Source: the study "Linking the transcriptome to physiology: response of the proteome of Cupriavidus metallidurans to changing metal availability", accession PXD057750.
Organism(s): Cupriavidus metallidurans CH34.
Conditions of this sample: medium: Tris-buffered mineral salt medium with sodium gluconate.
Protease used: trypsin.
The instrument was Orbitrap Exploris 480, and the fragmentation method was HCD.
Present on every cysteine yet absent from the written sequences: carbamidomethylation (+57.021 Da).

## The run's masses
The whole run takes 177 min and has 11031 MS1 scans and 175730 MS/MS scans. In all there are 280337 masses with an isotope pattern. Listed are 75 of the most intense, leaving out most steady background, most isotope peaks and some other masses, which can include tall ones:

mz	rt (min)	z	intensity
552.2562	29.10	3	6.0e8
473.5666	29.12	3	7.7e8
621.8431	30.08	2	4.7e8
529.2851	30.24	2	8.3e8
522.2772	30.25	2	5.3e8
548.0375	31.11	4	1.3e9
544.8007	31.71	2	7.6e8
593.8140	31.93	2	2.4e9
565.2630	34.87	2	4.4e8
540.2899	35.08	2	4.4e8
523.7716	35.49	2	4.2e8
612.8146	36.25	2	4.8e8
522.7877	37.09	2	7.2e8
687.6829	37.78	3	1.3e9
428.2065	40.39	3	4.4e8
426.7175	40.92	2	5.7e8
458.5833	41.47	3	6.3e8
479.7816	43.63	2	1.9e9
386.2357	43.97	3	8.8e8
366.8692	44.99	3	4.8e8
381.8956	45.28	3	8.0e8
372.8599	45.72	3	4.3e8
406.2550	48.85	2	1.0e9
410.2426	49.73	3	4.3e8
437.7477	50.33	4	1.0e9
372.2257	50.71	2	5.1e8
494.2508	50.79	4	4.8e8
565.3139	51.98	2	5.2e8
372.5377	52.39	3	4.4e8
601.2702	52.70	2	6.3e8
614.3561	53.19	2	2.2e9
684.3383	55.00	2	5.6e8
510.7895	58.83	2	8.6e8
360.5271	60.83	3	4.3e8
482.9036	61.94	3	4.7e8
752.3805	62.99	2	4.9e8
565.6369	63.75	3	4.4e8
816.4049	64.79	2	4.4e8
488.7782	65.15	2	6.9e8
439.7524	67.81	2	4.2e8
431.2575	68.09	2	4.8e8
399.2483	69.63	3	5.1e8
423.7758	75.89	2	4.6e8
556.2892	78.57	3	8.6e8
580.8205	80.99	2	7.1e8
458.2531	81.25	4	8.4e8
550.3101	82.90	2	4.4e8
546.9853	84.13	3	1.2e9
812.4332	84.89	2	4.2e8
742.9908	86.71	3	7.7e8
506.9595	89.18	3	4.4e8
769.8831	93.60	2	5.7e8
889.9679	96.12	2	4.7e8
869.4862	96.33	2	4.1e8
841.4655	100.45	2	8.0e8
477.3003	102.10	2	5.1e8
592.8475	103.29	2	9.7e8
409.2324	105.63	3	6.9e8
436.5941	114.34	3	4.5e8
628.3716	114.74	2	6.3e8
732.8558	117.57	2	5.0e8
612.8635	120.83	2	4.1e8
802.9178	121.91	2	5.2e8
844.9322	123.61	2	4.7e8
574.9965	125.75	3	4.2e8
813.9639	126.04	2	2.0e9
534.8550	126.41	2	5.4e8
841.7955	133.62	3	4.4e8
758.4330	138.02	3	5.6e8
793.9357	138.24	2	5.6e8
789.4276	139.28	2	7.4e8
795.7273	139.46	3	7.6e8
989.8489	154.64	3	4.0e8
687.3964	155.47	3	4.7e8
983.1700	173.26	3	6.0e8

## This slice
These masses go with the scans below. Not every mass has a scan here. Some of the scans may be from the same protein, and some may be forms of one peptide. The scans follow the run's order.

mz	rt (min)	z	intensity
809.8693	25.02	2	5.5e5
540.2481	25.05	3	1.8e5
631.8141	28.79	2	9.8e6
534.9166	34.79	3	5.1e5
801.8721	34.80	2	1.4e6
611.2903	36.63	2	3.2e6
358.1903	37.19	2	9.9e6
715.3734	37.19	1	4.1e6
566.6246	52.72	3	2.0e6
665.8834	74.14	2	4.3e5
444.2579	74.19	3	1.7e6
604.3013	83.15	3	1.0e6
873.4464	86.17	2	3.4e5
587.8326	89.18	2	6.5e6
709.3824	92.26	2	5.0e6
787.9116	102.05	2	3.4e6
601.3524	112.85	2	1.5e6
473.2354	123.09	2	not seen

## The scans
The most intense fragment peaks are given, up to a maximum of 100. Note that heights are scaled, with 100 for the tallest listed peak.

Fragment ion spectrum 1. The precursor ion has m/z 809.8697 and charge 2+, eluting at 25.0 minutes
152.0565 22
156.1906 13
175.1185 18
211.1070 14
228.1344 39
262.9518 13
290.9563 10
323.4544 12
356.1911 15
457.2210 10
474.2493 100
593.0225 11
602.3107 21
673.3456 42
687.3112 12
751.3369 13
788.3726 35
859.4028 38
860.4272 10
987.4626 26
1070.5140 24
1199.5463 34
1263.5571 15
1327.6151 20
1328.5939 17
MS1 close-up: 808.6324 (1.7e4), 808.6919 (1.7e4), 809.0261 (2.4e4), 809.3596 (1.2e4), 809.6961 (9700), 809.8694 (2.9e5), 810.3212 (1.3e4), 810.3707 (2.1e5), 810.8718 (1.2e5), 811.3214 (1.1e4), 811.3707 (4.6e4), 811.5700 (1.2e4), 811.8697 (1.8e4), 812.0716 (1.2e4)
Assignments:
- y1, 175.1185
- y4, 474.2493
- y5, 602.3107
- y6, 673.3456
- y7, 788.3726
- y8, 859.4028
- y9, 987.4626
- y11, 1263.5571
- b2, 228.1344
- b3, 356.1911
- y4-NH3, 457.2210
- y11-CH4SO, 1199.5463
- y12-CH4SO, 1327.6151
- y12-H2O++, 687.3112
- y13-H2O++, 751.3369
- b2-NH3, 211.1070
Likeliest peptide: VQQEM[+15.9949]QADAQPAMR (prob. 0.99)

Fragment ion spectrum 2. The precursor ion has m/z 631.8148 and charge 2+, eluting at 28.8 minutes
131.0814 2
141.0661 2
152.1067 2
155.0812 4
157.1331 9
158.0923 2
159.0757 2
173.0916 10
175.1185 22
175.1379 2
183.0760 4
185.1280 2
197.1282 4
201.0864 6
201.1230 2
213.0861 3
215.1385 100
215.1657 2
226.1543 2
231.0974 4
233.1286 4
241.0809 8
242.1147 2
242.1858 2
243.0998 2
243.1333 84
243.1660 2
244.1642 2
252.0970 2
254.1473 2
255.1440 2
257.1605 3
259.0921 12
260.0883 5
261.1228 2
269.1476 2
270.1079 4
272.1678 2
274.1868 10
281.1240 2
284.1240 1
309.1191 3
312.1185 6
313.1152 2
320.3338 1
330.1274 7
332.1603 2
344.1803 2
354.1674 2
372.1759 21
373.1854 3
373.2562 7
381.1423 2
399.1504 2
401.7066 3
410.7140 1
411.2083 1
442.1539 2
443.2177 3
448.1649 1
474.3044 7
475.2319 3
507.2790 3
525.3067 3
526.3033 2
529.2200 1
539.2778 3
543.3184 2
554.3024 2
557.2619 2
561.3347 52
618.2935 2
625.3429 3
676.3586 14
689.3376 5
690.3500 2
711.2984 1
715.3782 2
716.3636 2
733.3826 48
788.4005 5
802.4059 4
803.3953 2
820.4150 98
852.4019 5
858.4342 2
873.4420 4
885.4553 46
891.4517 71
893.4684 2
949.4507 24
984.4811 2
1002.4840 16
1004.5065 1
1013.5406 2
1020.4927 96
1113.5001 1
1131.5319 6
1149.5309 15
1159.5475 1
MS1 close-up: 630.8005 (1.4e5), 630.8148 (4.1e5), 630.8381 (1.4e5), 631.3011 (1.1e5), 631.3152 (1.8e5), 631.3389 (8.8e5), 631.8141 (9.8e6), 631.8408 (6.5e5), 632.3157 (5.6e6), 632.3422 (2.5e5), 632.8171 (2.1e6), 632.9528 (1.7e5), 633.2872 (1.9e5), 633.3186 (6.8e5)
Assignments:
- y1, 175.1185
- y2, 274.1868
- y3, 373.2562
- y4, 474.3044
- y5, 561.3347
- y6, 676.3586
- y7, 733.3826
- y8, 820.4150
- y8++, 410.7140
- y9, 891.4517
- y10, 1020.4927
- y11, 1149.5309
- b2, 243.1333
- b3, 372.1759
- b4, 443.2177
- y1-NH3, 158.0923
- y2-NH3, 257.1605
- y5-H2O, 543.3184
- y7-H2O, 715.3782
- y8-H2O, 802.4059
- y8-NH3, 803.3953
- y8-H2O++, 401.7066
- y9-H2O, 873.4420
- y10-H2O, 1002.4840
- y11-H2O, 1131.5319
- b3-H2O, 354.1674
- a2, 215.1385
- a3, 344.1803
- int AS-CO, 131.0814
- int AS-H2O, 141.0661
- int AS, 159.0757
- int EA-CO, 173.0916
- int EA-H2O, 183.0760
- int EA, 201.0864
- int TV, 201.1230
- int EE-CO, 231.0974
- int EE-H2O, 241.0809
- int EE, 259.0921
- int SGD, 260.0883
- int EEA-H2O, 312.1185
- int EEA, 330.1274
Likeliest peptide: LEEASGDSTVVR (prob. 0.99)

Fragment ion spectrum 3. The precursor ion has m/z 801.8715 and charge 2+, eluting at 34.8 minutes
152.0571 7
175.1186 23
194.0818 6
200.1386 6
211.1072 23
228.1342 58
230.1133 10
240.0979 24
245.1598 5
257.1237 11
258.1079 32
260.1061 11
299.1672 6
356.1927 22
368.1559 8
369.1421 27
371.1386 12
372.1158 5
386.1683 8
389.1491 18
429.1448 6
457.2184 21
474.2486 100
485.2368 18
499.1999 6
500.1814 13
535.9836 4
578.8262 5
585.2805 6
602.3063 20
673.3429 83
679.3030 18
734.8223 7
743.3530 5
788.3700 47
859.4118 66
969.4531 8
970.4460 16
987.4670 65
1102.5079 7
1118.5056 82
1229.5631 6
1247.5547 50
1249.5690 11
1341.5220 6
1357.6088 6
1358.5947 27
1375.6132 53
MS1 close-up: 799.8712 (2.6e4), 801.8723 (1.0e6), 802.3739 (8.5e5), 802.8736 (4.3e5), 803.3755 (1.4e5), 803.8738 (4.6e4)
Relative to scan 1, the neutral mass is about 16.00 Da lighter. Shared peaks include scan 1's b3, y1, y4, y5, y6, y7, y8 and y9. Moved by the same mass: that scan's y11 to 1247.5547.
Assignments:
- y1, 175.1186
- y4, 474.2486
- y5, 602.3063
- y6, 673.3429
- y7, 788.3700
- y8, 859.4118
- y9, 987.4670
- y10, 1118.5056
- y11, 1247.5547
- y12, 1375.6132
- b2, 228.1342
- b3, 356.1927
- b4, 485.2368
- y4-NH3, 457.2184
- y5-NH3, 585.2805
- y9-H2O, 969.4531
- y9-NH3, 970.4460
- y12-H2O, 1357.6088
- y12-NH3, 1358.5947
- y12-H2O++, 679.3030
- b2-NH3, 211.1072
- a2, 200.1386
- int QE-CO, 230.1133
- int QE-H2O, 240.0979
- int QQ, 257.1237
- int QE, 258.1079
- int MQ, 260.1061
- int QQE-H2O, 368.1559
- int QEM-H2O, 371.1386
- int QQE, 386.1683
- int QEM, 389.1491
Likeliest peptide: VQQEMQADAQPAMR (prob. 0.99)

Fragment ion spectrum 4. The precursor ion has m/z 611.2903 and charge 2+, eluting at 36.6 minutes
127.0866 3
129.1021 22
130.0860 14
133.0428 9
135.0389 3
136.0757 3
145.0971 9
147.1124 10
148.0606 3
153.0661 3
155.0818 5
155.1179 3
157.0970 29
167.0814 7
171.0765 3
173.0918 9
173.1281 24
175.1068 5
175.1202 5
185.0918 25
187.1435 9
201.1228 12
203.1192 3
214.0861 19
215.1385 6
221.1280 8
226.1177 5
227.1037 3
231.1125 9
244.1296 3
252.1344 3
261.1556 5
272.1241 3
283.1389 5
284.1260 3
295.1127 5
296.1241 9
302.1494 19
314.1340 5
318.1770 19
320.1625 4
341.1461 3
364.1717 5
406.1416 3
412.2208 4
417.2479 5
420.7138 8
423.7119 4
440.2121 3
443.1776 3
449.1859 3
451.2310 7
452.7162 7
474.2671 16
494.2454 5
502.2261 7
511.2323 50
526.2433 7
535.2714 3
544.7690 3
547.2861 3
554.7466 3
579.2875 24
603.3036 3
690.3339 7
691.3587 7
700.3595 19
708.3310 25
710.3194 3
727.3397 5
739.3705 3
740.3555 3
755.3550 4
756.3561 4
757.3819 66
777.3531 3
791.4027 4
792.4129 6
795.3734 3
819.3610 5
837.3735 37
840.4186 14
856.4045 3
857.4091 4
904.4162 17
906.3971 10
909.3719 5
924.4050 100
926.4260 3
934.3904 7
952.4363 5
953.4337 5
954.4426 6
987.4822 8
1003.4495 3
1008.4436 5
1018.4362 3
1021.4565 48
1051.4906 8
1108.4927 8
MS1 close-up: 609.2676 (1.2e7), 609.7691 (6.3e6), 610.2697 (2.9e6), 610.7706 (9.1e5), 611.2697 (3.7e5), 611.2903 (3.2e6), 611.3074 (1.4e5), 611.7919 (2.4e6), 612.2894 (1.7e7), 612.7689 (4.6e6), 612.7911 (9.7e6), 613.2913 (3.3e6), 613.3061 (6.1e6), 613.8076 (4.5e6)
Assignments:
- y1, 148.0606
- y3, 451.2310
- y4, 579.2875
- y5, 708.3310
- y6, 837.3735
- y7, 924.4050
- y8, 1021.4565
- y8++, 511.2323
- y9, 1108.4927
- y9++, 554.7466
- b2, 201.1228
- y6-H2O, 819.3610
- y7-H2O, 906.3971
- y8-H2O, 1003.4495
- y8-H2O++, 502.2261
- a2, 173.1281
- int SPS, 272.1241
- int PSE-H2O, 296.1241
- int PSE, 314.1340
- int PSEE, 443.1776
- int PSEEQR, 727.3397
Likeliest peptide: LSPSEEQRFE (prob. 0.99)
Probable co-eluting peptide: ATFM[+15.9949]GPEGVGNK (2+), giving y1 147.1124, b2 173.0918, y2 261.1556, y3 318.1770, b3 320.1625, y4 417.2479, y5 474.2671, y7 700.3595, y8 757.3819, y9 904.4162, y10 1051.4906

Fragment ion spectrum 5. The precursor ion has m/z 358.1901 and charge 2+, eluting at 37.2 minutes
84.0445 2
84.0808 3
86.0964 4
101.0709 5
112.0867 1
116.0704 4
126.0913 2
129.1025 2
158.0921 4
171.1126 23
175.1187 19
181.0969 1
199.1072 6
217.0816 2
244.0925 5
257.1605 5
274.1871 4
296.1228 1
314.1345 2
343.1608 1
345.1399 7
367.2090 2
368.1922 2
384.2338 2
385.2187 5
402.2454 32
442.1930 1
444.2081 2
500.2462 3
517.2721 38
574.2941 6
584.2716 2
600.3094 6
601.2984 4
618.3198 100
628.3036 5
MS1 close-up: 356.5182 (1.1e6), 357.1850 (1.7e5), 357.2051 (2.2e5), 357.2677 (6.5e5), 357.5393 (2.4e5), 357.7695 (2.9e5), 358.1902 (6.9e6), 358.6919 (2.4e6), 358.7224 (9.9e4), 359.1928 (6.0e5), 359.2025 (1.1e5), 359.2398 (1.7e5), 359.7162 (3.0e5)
Assignments:
- y1, 175.1187
- y2, 274.1871
- y4, 402.2454
- y5, 517.2721
- y6, 618.3198
- b2, 199.1072
- b3, 314.1345
- b5, 442.1930
- y1-NH3, 158.0921
- y2-NH3, 257.1605
- y4-H2O, 384.2338
- y4-NH3, 385.2187
- y5-NH3, 500.2462
- y6-H2O, 600.3094
- y6-NH3, 601.2984
- b2-H2O, 181.0969
- b3-H2O, 296.1228
- a2, 171.1126
- int TD, 217.0816
- int DAG, 244.0925
- int DAGV, 343.1608
- int TDAG, 345.1399
- imm. R-NH3, 112.0867
Likeliest peptide: PTDAGVR (prob. 0.99)

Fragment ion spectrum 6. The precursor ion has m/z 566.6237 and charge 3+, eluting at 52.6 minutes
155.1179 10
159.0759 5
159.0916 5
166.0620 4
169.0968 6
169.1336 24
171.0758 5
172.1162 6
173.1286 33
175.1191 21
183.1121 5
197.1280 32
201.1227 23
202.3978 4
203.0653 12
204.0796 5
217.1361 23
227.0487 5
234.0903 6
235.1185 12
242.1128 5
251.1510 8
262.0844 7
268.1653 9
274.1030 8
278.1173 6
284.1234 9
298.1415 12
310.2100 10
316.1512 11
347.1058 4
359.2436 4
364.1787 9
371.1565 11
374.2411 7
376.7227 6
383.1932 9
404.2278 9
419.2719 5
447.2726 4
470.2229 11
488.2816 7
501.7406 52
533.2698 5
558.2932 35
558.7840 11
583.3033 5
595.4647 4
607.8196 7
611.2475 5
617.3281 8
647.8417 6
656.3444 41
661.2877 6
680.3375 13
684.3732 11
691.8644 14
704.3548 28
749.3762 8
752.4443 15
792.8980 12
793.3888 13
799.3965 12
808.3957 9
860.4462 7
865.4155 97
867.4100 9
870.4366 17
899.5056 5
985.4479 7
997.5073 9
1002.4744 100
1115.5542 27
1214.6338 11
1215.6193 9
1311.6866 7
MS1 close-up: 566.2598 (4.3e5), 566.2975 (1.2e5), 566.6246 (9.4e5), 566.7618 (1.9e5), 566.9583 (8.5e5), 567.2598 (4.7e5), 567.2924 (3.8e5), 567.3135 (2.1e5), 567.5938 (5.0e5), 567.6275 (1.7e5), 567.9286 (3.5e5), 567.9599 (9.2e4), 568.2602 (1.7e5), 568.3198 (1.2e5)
Assignments:
- y1, 175.1191
- y3, 404.2278
- y4, 533.2698
- y5, 680.3375
- y6, 808.3957
- y7, 865.4155
- y8, 1002.4744
- y8++, 501.7406
- y9, 1115.5542
- y9++, 558.2932
- y10, 1214.6338
- y10++, 607.8196
- y11, 1311.6866
- y11++, 656.3444
- y12++, 691.8644
- y13++, 749.3762
- y14++, 792.8980
- b2, 201.1227
- b3, 316.1512
- b6, 583.3033
- y8-NH3, 985.4479
- y11-NH3++, 647.8417
- b2-H2O, 183.1121
- b3-H2O, 298.1415
- a2, 173.1286
- int AP, 169.0968
- int PV-CO, 169.1336
- int PV, 197.1280
- int SD, 203.0653
- int IH, 251.1510
- int APV, 268.1653
- int SDA, 274.1030
- int DAP, 284.1234
- int SDAP, 371.1565
- int DAPV, 383.1932
- int PVIH, 447.2726
Likeliest peptide: LSDAPVIHGQFEQTR (prob. 0.99)
Probable co-eluting peptide: TCADFYNIK (2+), giving b2 262.0844, y3 374.2411, y5 684.3732, y6 799.3965, y7 870.4366

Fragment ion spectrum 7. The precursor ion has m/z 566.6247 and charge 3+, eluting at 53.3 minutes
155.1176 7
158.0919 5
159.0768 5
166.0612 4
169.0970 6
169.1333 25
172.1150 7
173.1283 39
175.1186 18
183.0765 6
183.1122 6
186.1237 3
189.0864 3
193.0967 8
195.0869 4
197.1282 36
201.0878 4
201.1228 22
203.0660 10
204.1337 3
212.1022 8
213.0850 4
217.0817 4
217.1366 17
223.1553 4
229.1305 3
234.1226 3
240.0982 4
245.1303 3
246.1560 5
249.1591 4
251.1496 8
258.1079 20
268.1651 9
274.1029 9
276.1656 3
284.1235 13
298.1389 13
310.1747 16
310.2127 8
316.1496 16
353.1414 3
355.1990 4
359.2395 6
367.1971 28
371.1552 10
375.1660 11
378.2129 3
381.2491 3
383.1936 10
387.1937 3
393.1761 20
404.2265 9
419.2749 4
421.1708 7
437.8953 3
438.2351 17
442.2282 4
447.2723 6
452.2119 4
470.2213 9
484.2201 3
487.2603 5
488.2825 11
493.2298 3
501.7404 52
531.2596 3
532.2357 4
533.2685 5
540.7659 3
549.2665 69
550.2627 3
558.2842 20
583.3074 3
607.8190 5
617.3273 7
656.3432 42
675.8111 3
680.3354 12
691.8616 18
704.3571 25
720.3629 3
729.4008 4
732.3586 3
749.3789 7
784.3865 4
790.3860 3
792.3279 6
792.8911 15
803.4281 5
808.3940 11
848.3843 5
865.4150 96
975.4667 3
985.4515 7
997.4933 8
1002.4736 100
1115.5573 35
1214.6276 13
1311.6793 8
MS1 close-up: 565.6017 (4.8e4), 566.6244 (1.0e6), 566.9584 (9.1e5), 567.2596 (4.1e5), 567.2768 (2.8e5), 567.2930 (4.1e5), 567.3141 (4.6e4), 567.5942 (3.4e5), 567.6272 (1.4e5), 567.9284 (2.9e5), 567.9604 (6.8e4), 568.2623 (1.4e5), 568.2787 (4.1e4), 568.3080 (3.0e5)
Same precursor as scan 6. Recurring here: that scan's y9++, y10, y10++, y11, y11++, y12++, y13++ and y14++.
Assignments:
- y1, 175.1186
- y2, 276.1656
- y3, 404.2265
- y4, 533.2685
- y5, 680.3354
- y6, 808.3940
- y7, 865.4150
- y8, 1002.4736
- y8++, 501.7404
- y9, 1115.5573
- y9++, 558.2842
- y10, 1214.6276
- y10++, 607.8190
- y11, 1311.6793
- y11++, 656.3432
- y12++, 691.8616
- y13++, 749.3789
- y14++, 792.8911
- b2, 201.1228
- b3, 316.1496
- b6, 583.3074
- y1-NH3, 158.0919
- y6-H2O, 790.3860
- y7-NH3, 848.3843
- y8-NH3, 985.4515
- y8-NH3++, 493.2298
- b2-H2O, 183.1122
- b3-H2O, 298.1389
- a2, 173.1283
- int AP, 169.0970
- int PV-CO, 169.1333
- int HG, 195.0869
- int PV, 197.1282
- int SD, 203.0660
- int IH-CO, 223.1553
- int EQ-H2O, 240.0982
- int IH, 251.1496
- int EQ, 258.1079
- int APV, 268.1651
- int SDA, 274.1029
- int DAP, 284.1235
- int PVI, 310.2127
- int SDAP, 371.1552
- int APVI, 381.2491
- int DAPV, 383.1936
- int PVIH, 447.2723
Likeliest peptide: LSDAPVIHGQFEQTR (prob. 0.99)

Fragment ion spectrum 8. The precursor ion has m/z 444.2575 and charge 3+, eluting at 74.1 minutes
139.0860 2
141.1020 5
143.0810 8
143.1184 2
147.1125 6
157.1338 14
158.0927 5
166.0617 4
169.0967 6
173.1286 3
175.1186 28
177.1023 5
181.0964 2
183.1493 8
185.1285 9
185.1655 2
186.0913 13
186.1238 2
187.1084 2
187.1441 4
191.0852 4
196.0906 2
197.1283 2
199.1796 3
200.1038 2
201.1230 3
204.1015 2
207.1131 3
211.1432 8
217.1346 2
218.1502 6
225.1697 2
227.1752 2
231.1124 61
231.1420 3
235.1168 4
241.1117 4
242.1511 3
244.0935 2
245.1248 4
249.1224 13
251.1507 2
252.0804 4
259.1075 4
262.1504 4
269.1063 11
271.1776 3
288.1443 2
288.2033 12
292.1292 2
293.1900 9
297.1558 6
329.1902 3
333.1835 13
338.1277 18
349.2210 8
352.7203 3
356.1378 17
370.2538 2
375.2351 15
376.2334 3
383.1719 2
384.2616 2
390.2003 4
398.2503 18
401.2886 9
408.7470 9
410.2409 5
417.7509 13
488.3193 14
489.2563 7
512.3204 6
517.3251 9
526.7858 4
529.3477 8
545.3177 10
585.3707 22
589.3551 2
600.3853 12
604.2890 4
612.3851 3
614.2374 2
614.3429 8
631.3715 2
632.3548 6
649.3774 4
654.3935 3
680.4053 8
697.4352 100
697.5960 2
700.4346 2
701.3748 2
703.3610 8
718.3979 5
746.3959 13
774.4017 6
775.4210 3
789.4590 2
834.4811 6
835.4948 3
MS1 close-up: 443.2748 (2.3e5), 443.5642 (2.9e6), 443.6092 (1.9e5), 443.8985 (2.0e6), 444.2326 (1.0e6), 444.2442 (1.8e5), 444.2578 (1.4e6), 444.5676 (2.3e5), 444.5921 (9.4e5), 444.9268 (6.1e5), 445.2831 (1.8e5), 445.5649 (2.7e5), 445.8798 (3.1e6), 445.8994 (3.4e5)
Assignments:
- y1, 175.1186
- y2, 262.1504
- y3, 375.2351
- y4, 488.3193
- y5, 585.3707
- y5++, 293.1900
- b4, 398.2503
- b5, 545.3177
- b6, 632.3548
- b7, 746.3959
- y1-NH3, 158.0927
- y2-NH3, 245.1248
- b6-H2O, 614.3429
- a4, 370.2538
- a5, 517.3251
- a7, 718.3979
- int LAG, 242.1511
- int GFS, 292.1292
Likeliest peptide: RLAGFSNPLISR (prob. 0.99)
Probable co-eluting peptide: EFSMHPAQLLR (3+), giving y2 288.2033, y3 401.2886, y4 529.3477, y5 600.3853, y6 697.4352

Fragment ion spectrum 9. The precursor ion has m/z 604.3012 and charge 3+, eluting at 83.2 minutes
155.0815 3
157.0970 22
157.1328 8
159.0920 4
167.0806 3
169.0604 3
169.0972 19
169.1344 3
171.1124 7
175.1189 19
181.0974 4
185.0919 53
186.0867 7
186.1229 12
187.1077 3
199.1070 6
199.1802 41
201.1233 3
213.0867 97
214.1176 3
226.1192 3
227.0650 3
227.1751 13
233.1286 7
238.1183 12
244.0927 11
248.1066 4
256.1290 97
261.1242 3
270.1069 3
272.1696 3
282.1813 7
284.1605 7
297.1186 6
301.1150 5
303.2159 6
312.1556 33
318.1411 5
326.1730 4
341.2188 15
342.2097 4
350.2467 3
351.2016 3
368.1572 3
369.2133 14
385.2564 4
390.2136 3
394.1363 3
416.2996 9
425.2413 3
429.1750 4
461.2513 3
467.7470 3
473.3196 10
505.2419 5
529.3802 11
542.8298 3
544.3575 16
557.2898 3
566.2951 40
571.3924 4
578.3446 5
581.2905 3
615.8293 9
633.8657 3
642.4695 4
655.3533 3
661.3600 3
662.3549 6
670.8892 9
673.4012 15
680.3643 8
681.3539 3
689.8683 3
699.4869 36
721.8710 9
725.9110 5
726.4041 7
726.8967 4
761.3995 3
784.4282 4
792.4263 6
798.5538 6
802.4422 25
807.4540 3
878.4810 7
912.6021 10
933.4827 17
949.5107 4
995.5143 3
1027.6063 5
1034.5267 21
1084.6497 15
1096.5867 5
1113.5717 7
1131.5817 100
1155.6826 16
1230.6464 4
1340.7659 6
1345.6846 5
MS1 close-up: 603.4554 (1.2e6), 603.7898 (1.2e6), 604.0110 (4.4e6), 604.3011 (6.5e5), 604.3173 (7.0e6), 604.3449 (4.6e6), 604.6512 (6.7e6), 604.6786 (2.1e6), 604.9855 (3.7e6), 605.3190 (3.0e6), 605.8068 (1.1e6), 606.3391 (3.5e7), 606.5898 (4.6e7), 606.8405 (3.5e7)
Assignments:
- y1, 175.1189
- y2, 272.1696
- y3, 385.2564
- y7, 807.4540
- y8, 878.4810
- y9, 949.5107
- y10, 1096.5867
- y12++, 661.3600
- y13++, 689.8683
- b3, 270.1069
- y13-NH3++, 681.3539
Likeliest peptide: GDPYGPQFAAAHVDLPR (prob. 0.90)

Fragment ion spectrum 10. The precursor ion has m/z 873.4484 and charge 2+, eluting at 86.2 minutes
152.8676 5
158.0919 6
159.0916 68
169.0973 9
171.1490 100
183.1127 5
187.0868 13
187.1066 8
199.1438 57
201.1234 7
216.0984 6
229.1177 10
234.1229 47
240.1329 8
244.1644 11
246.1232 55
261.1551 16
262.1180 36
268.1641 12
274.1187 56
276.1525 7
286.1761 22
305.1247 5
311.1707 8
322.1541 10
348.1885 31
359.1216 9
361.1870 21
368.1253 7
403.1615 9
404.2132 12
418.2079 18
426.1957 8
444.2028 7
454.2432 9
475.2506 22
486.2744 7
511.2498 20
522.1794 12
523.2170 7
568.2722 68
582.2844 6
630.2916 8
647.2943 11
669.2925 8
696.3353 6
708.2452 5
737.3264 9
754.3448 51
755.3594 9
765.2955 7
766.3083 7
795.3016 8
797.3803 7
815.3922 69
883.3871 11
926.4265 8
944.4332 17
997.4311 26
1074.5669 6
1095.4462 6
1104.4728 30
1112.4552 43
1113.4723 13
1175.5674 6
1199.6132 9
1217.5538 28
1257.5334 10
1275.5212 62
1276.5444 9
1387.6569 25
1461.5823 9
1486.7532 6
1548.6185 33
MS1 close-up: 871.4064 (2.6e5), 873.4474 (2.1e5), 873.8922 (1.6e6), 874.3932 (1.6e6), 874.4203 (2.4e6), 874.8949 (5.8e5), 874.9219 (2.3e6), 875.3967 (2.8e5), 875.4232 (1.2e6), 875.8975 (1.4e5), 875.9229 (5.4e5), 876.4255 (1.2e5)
Assignments: nothing assigned
Likeliest peptide: unknown
Seems to contain ions of: NFVGILCEPAGDAGAEK (2+), giving b2 262.1180, b3 361.1870, y4 404.2132, b4 418.2079, y5 475.2506, y9 815.3922, y10 944.4332, y12 1217.5538, y14 1387.6569

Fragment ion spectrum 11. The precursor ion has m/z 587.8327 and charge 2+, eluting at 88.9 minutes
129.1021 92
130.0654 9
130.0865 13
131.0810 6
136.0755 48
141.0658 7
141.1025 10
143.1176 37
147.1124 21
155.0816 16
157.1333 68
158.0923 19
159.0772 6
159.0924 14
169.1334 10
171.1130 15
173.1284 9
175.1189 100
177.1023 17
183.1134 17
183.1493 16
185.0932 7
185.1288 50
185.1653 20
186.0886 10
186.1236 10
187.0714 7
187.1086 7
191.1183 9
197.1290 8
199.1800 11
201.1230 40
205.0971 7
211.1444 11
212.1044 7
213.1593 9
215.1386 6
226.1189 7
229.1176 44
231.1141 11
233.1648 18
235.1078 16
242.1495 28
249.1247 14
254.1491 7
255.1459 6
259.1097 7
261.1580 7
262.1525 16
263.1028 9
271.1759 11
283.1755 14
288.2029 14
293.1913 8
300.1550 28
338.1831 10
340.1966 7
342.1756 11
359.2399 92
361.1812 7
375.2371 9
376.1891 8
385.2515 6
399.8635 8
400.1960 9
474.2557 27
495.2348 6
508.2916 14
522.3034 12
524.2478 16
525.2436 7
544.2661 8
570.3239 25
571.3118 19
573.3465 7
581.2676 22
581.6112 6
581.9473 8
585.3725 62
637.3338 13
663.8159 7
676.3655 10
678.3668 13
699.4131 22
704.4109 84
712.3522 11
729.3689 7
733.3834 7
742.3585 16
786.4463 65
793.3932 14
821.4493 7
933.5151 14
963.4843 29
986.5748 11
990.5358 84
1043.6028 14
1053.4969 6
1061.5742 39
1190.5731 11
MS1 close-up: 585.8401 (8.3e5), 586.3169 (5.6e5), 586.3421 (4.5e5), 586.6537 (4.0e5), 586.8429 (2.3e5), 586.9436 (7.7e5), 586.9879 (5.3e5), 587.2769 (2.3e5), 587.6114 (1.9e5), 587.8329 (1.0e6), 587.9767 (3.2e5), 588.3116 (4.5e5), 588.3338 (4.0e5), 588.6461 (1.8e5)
Against scan 8, this peptide measures about 156.10 Da lighter. Shared peaks include scan 8's y1, y2, y3, y5 and y5++. Shifted by that mass: scan 8's b4 to 242.1495 (b3 here).
Assignments:
- y1, 175.1189
- y2, 262.1525
- y3, 375.2371
- y5, 585.3725
- y5++, 293.1913
- y6, 699.4131
- y7, 786.4463
- y8, 933.5151
- y9, 990.5358
- y10, 1061.5742
- b2, 185.1288
- b3, 242.1495
- y1-NH3, 158.0923
- a2, 157.1333
Likeliest peptide: LAGFSNPLISR (prob. 0.99)
Probable co-eluting peptide: LDFIDDGPGKPVGIYR (3+), giving b2 229.1176, y2 338.1831, b3 376.1891, y4 508.2916, y6 704.4109, y9 986.5748, y10 1043.6028

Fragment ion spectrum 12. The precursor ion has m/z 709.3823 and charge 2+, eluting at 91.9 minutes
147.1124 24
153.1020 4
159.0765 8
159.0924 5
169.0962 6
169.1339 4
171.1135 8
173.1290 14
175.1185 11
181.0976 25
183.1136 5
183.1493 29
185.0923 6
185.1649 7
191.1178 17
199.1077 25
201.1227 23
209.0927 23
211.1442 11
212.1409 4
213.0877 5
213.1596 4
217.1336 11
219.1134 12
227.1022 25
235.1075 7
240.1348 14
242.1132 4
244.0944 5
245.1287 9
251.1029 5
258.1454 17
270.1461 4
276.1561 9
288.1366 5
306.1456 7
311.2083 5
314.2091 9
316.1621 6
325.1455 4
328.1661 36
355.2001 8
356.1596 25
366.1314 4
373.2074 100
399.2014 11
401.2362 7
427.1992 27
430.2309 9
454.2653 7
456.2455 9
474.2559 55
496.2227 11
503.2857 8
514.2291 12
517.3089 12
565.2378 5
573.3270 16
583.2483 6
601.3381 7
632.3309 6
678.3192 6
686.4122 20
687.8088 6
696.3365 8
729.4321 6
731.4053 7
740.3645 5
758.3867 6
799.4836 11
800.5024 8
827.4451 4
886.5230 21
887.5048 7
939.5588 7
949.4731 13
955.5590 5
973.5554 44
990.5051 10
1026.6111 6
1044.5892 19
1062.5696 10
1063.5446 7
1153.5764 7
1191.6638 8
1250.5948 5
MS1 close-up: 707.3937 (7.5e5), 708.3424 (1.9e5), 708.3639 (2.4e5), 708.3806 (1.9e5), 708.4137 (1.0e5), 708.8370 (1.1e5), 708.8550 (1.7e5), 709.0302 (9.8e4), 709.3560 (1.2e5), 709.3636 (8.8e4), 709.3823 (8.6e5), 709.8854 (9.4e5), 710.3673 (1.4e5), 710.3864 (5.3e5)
Assignments:
- y1, 147.1124
- y2, 276.1561
- y3, 373.2074
- y4, 474.2559
- y5, 573.3270
- y6, 686.4122
- y7, 799.4836
- y8, 886.5230
- y9, 973.5554
- y10, 1044.5892
- y11, 1191.6638
- b2, 227.1022
- y2-H2O, 258.1454
- y3-H2O, 355.2001
- y4-H2O, 456.2455
- b2-H2O, 209.0927
- b3-H2O, 356.1596
- b4-H2O, 427.1992
- b5-H2O, 514.2291
- a2, 199.1077
- int AS, 159.0765
- int SL-CO, 173.1290
- int SL-H2O, 183.1136
- int LV-CO, 185.1649
- int FA-CO, 191.1178
- int SL, 201.1227
- int LV, 213.1596
- int PF-CO, 217.1336
- int FA, 219.1134
- int PF, 245.1287
- int FAS-H2O, 288.1366
- int FAS, 306.1456
- int SLL, 314.2091
- int SSLL, 401.2362
Likeliest peptide: EPFASSLLVTPEK (prob. 0.99)

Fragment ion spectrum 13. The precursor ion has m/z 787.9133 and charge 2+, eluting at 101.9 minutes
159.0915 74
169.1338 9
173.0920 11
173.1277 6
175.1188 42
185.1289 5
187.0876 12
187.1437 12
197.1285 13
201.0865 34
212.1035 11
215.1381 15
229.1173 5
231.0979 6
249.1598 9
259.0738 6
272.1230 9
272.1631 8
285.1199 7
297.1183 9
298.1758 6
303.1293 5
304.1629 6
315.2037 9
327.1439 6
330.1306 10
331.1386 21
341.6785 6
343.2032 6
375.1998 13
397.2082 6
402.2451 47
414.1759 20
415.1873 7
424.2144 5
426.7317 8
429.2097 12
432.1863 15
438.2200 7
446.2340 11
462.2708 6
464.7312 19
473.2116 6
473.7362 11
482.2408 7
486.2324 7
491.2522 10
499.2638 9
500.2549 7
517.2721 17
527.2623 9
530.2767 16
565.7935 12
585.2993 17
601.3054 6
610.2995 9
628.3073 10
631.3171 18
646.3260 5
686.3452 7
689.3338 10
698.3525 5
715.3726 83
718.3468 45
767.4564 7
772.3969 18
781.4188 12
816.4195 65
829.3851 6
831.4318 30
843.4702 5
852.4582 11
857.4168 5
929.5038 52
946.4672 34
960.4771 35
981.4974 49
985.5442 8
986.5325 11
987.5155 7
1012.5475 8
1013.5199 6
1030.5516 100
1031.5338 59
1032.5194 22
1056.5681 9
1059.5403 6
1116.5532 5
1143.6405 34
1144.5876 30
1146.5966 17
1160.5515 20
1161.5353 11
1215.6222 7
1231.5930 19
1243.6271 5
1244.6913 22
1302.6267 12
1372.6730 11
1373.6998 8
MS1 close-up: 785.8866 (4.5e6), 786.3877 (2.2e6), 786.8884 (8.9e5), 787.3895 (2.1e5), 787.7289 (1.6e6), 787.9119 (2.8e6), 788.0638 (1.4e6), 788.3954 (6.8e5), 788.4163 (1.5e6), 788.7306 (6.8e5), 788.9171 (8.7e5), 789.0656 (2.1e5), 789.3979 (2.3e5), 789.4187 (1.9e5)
Compared with scan 5, this peptide measures about 859.45 Da heavier. The peaks in common include scan 5's y1, y4 and y5.
Assignments:
- y1, 175.1188
- y4, 402.2451
- y5, 517.2721
- y7, 715.3726
- y8, 816.4195
- y9, 929.5038
- y10, 1030.5516
- y11, 1143.6405
- y12, 1244.6913
- b3, 331.1386
- b4, 432.1863
- y5-H2O, 499.2638
- y7-NH3, 698.3525
- y10-H2O, 1012.5475
- y10-NH3, 1013.5199
- b4-H2O, 414.1759
- b5-H2O, 527.2623
- b6-H2O, 628.3073
- imm. W, 159.0915
Likeliest peptide: SGWTLTLTPTDAGVR (prob. 0.99)
Probable co-eluting peptide: M[+15.9949]NKGELVSAIAAEAELSNAAAER (3+), giving y2 304.1629, y3 375.1998, y4 446.2340, y6 631.3171, y7 718.3468, y8 831.4318, b9 946.4672, y9 960.4771, y11 1160.5515, y12 1231.5930, y13 1302.6267

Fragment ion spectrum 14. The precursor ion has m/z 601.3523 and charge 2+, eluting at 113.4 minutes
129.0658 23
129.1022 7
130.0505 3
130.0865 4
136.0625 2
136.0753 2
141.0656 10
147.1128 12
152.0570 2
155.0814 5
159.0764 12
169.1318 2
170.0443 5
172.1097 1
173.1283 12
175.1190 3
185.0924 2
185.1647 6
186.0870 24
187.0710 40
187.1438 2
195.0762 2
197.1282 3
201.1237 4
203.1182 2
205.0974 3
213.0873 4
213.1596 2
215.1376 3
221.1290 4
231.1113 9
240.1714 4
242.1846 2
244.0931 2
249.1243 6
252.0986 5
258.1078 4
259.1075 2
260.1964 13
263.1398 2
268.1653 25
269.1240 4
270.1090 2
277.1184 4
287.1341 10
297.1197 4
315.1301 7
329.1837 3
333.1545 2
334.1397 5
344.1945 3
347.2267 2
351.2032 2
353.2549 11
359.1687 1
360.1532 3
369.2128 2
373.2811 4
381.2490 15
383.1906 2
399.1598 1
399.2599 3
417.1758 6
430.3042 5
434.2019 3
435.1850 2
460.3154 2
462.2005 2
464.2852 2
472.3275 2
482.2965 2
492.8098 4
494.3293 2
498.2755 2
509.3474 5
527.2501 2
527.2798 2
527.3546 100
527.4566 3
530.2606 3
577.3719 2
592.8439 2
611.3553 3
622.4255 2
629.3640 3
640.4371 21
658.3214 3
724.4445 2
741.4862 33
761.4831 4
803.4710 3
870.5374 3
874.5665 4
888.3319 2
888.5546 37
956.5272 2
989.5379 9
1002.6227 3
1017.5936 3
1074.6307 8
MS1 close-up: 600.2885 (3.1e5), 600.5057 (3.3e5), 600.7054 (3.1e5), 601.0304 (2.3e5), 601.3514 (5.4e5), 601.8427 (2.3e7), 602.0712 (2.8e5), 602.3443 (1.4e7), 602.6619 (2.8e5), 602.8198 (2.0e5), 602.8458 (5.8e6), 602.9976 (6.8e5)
Assignments: nothing assigned
Likeliest peptide: no peptide assigned
Seems to contain ions of: GAGEFTLPGLLK (2+), giving b2 129.0658, y1 147.1128, b3 186.0870, y2 260.1964, b4 315.1301, y3 373.2811, y4 430.3042, b5 462.2005, y5 527.3546, y6 640.4371, y7 741.4862, y8 888.5546, y9 1017.5936

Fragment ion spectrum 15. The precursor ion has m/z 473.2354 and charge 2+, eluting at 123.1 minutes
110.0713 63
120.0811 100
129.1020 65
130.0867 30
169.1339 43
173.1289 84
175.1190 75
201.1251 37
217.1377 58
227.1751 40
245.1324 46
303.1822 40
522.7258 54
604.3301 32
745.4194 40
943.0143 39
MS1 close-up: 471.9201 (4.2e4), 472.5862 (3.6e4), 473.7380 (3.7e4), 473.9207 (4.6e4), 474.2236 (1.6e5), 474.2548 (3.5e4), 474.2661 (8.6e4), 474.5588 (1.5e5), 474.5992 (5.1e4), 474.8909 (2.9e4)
Assignments:
- y1, 175.1190
- y2, 303.1822
- b2, 201.1251
- a2, 173.1289
Likeliest peptide: LSPSEEQR (prob. 0.30) / something unlisted (prob. 0.70)

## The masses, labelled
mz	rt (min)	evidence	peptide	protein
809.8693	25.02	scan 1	VQQEM[+15.9949]QADAQPAMR	lolA
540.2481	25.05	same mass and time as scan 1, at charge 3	VQQEM[+15.9949]QADAQPAMR	lolA
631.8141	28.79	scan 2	LEEASGDSTVVR	lolA
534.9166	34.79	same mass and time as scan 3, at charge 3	VQQEMQADAQPAMR	lolA
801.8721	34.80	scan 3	VQQEMQADAQPAMR	lolA
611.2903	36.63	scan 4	LSPSEEQRFE	lolA
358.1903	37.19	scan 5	PTDAGVR	lolA
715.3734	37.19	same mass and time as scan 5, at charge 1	PTDAGVR	lolA
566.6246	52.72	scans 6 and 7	LSDAPVIHGQFEQTR	lolA
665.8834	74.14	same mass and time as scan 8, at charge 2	RLAGFSNPLISR	lolA
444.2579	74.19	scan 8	RLAGFSNPLISR	lolA
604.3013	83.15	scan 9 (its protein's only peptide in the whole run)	GDPYGPQFAAAHVDLPR	NAD-dependent epimerase/dehydratase (Q1LS13) (rests on one peptide)
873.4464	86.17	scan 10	unknown	-
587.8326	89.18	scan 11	LAGFSNPLISR	lolA
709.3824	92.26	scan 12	EPFASSLLVTPEK	lolA
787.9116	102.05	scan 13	SGWTLTLTPTDAGVR	lolA
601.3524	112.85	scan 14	unknown	-
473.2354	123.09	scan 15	LSPSEEQR (only a guess)	lolA, if the peptide is right

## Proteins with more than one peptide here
- Scans 1, 2, 3, 4, 5, 6, 7, 8, 11, 12 and 13: 9 peptides of Outer membrane lipoprotein carrier protein LolA (lolA, Q1LF26). These scans cover residues 37-63, 80-92, 102-115, 146-160, 179-190 and 200-209 of its 209 residues. Scan 15 may belong here too.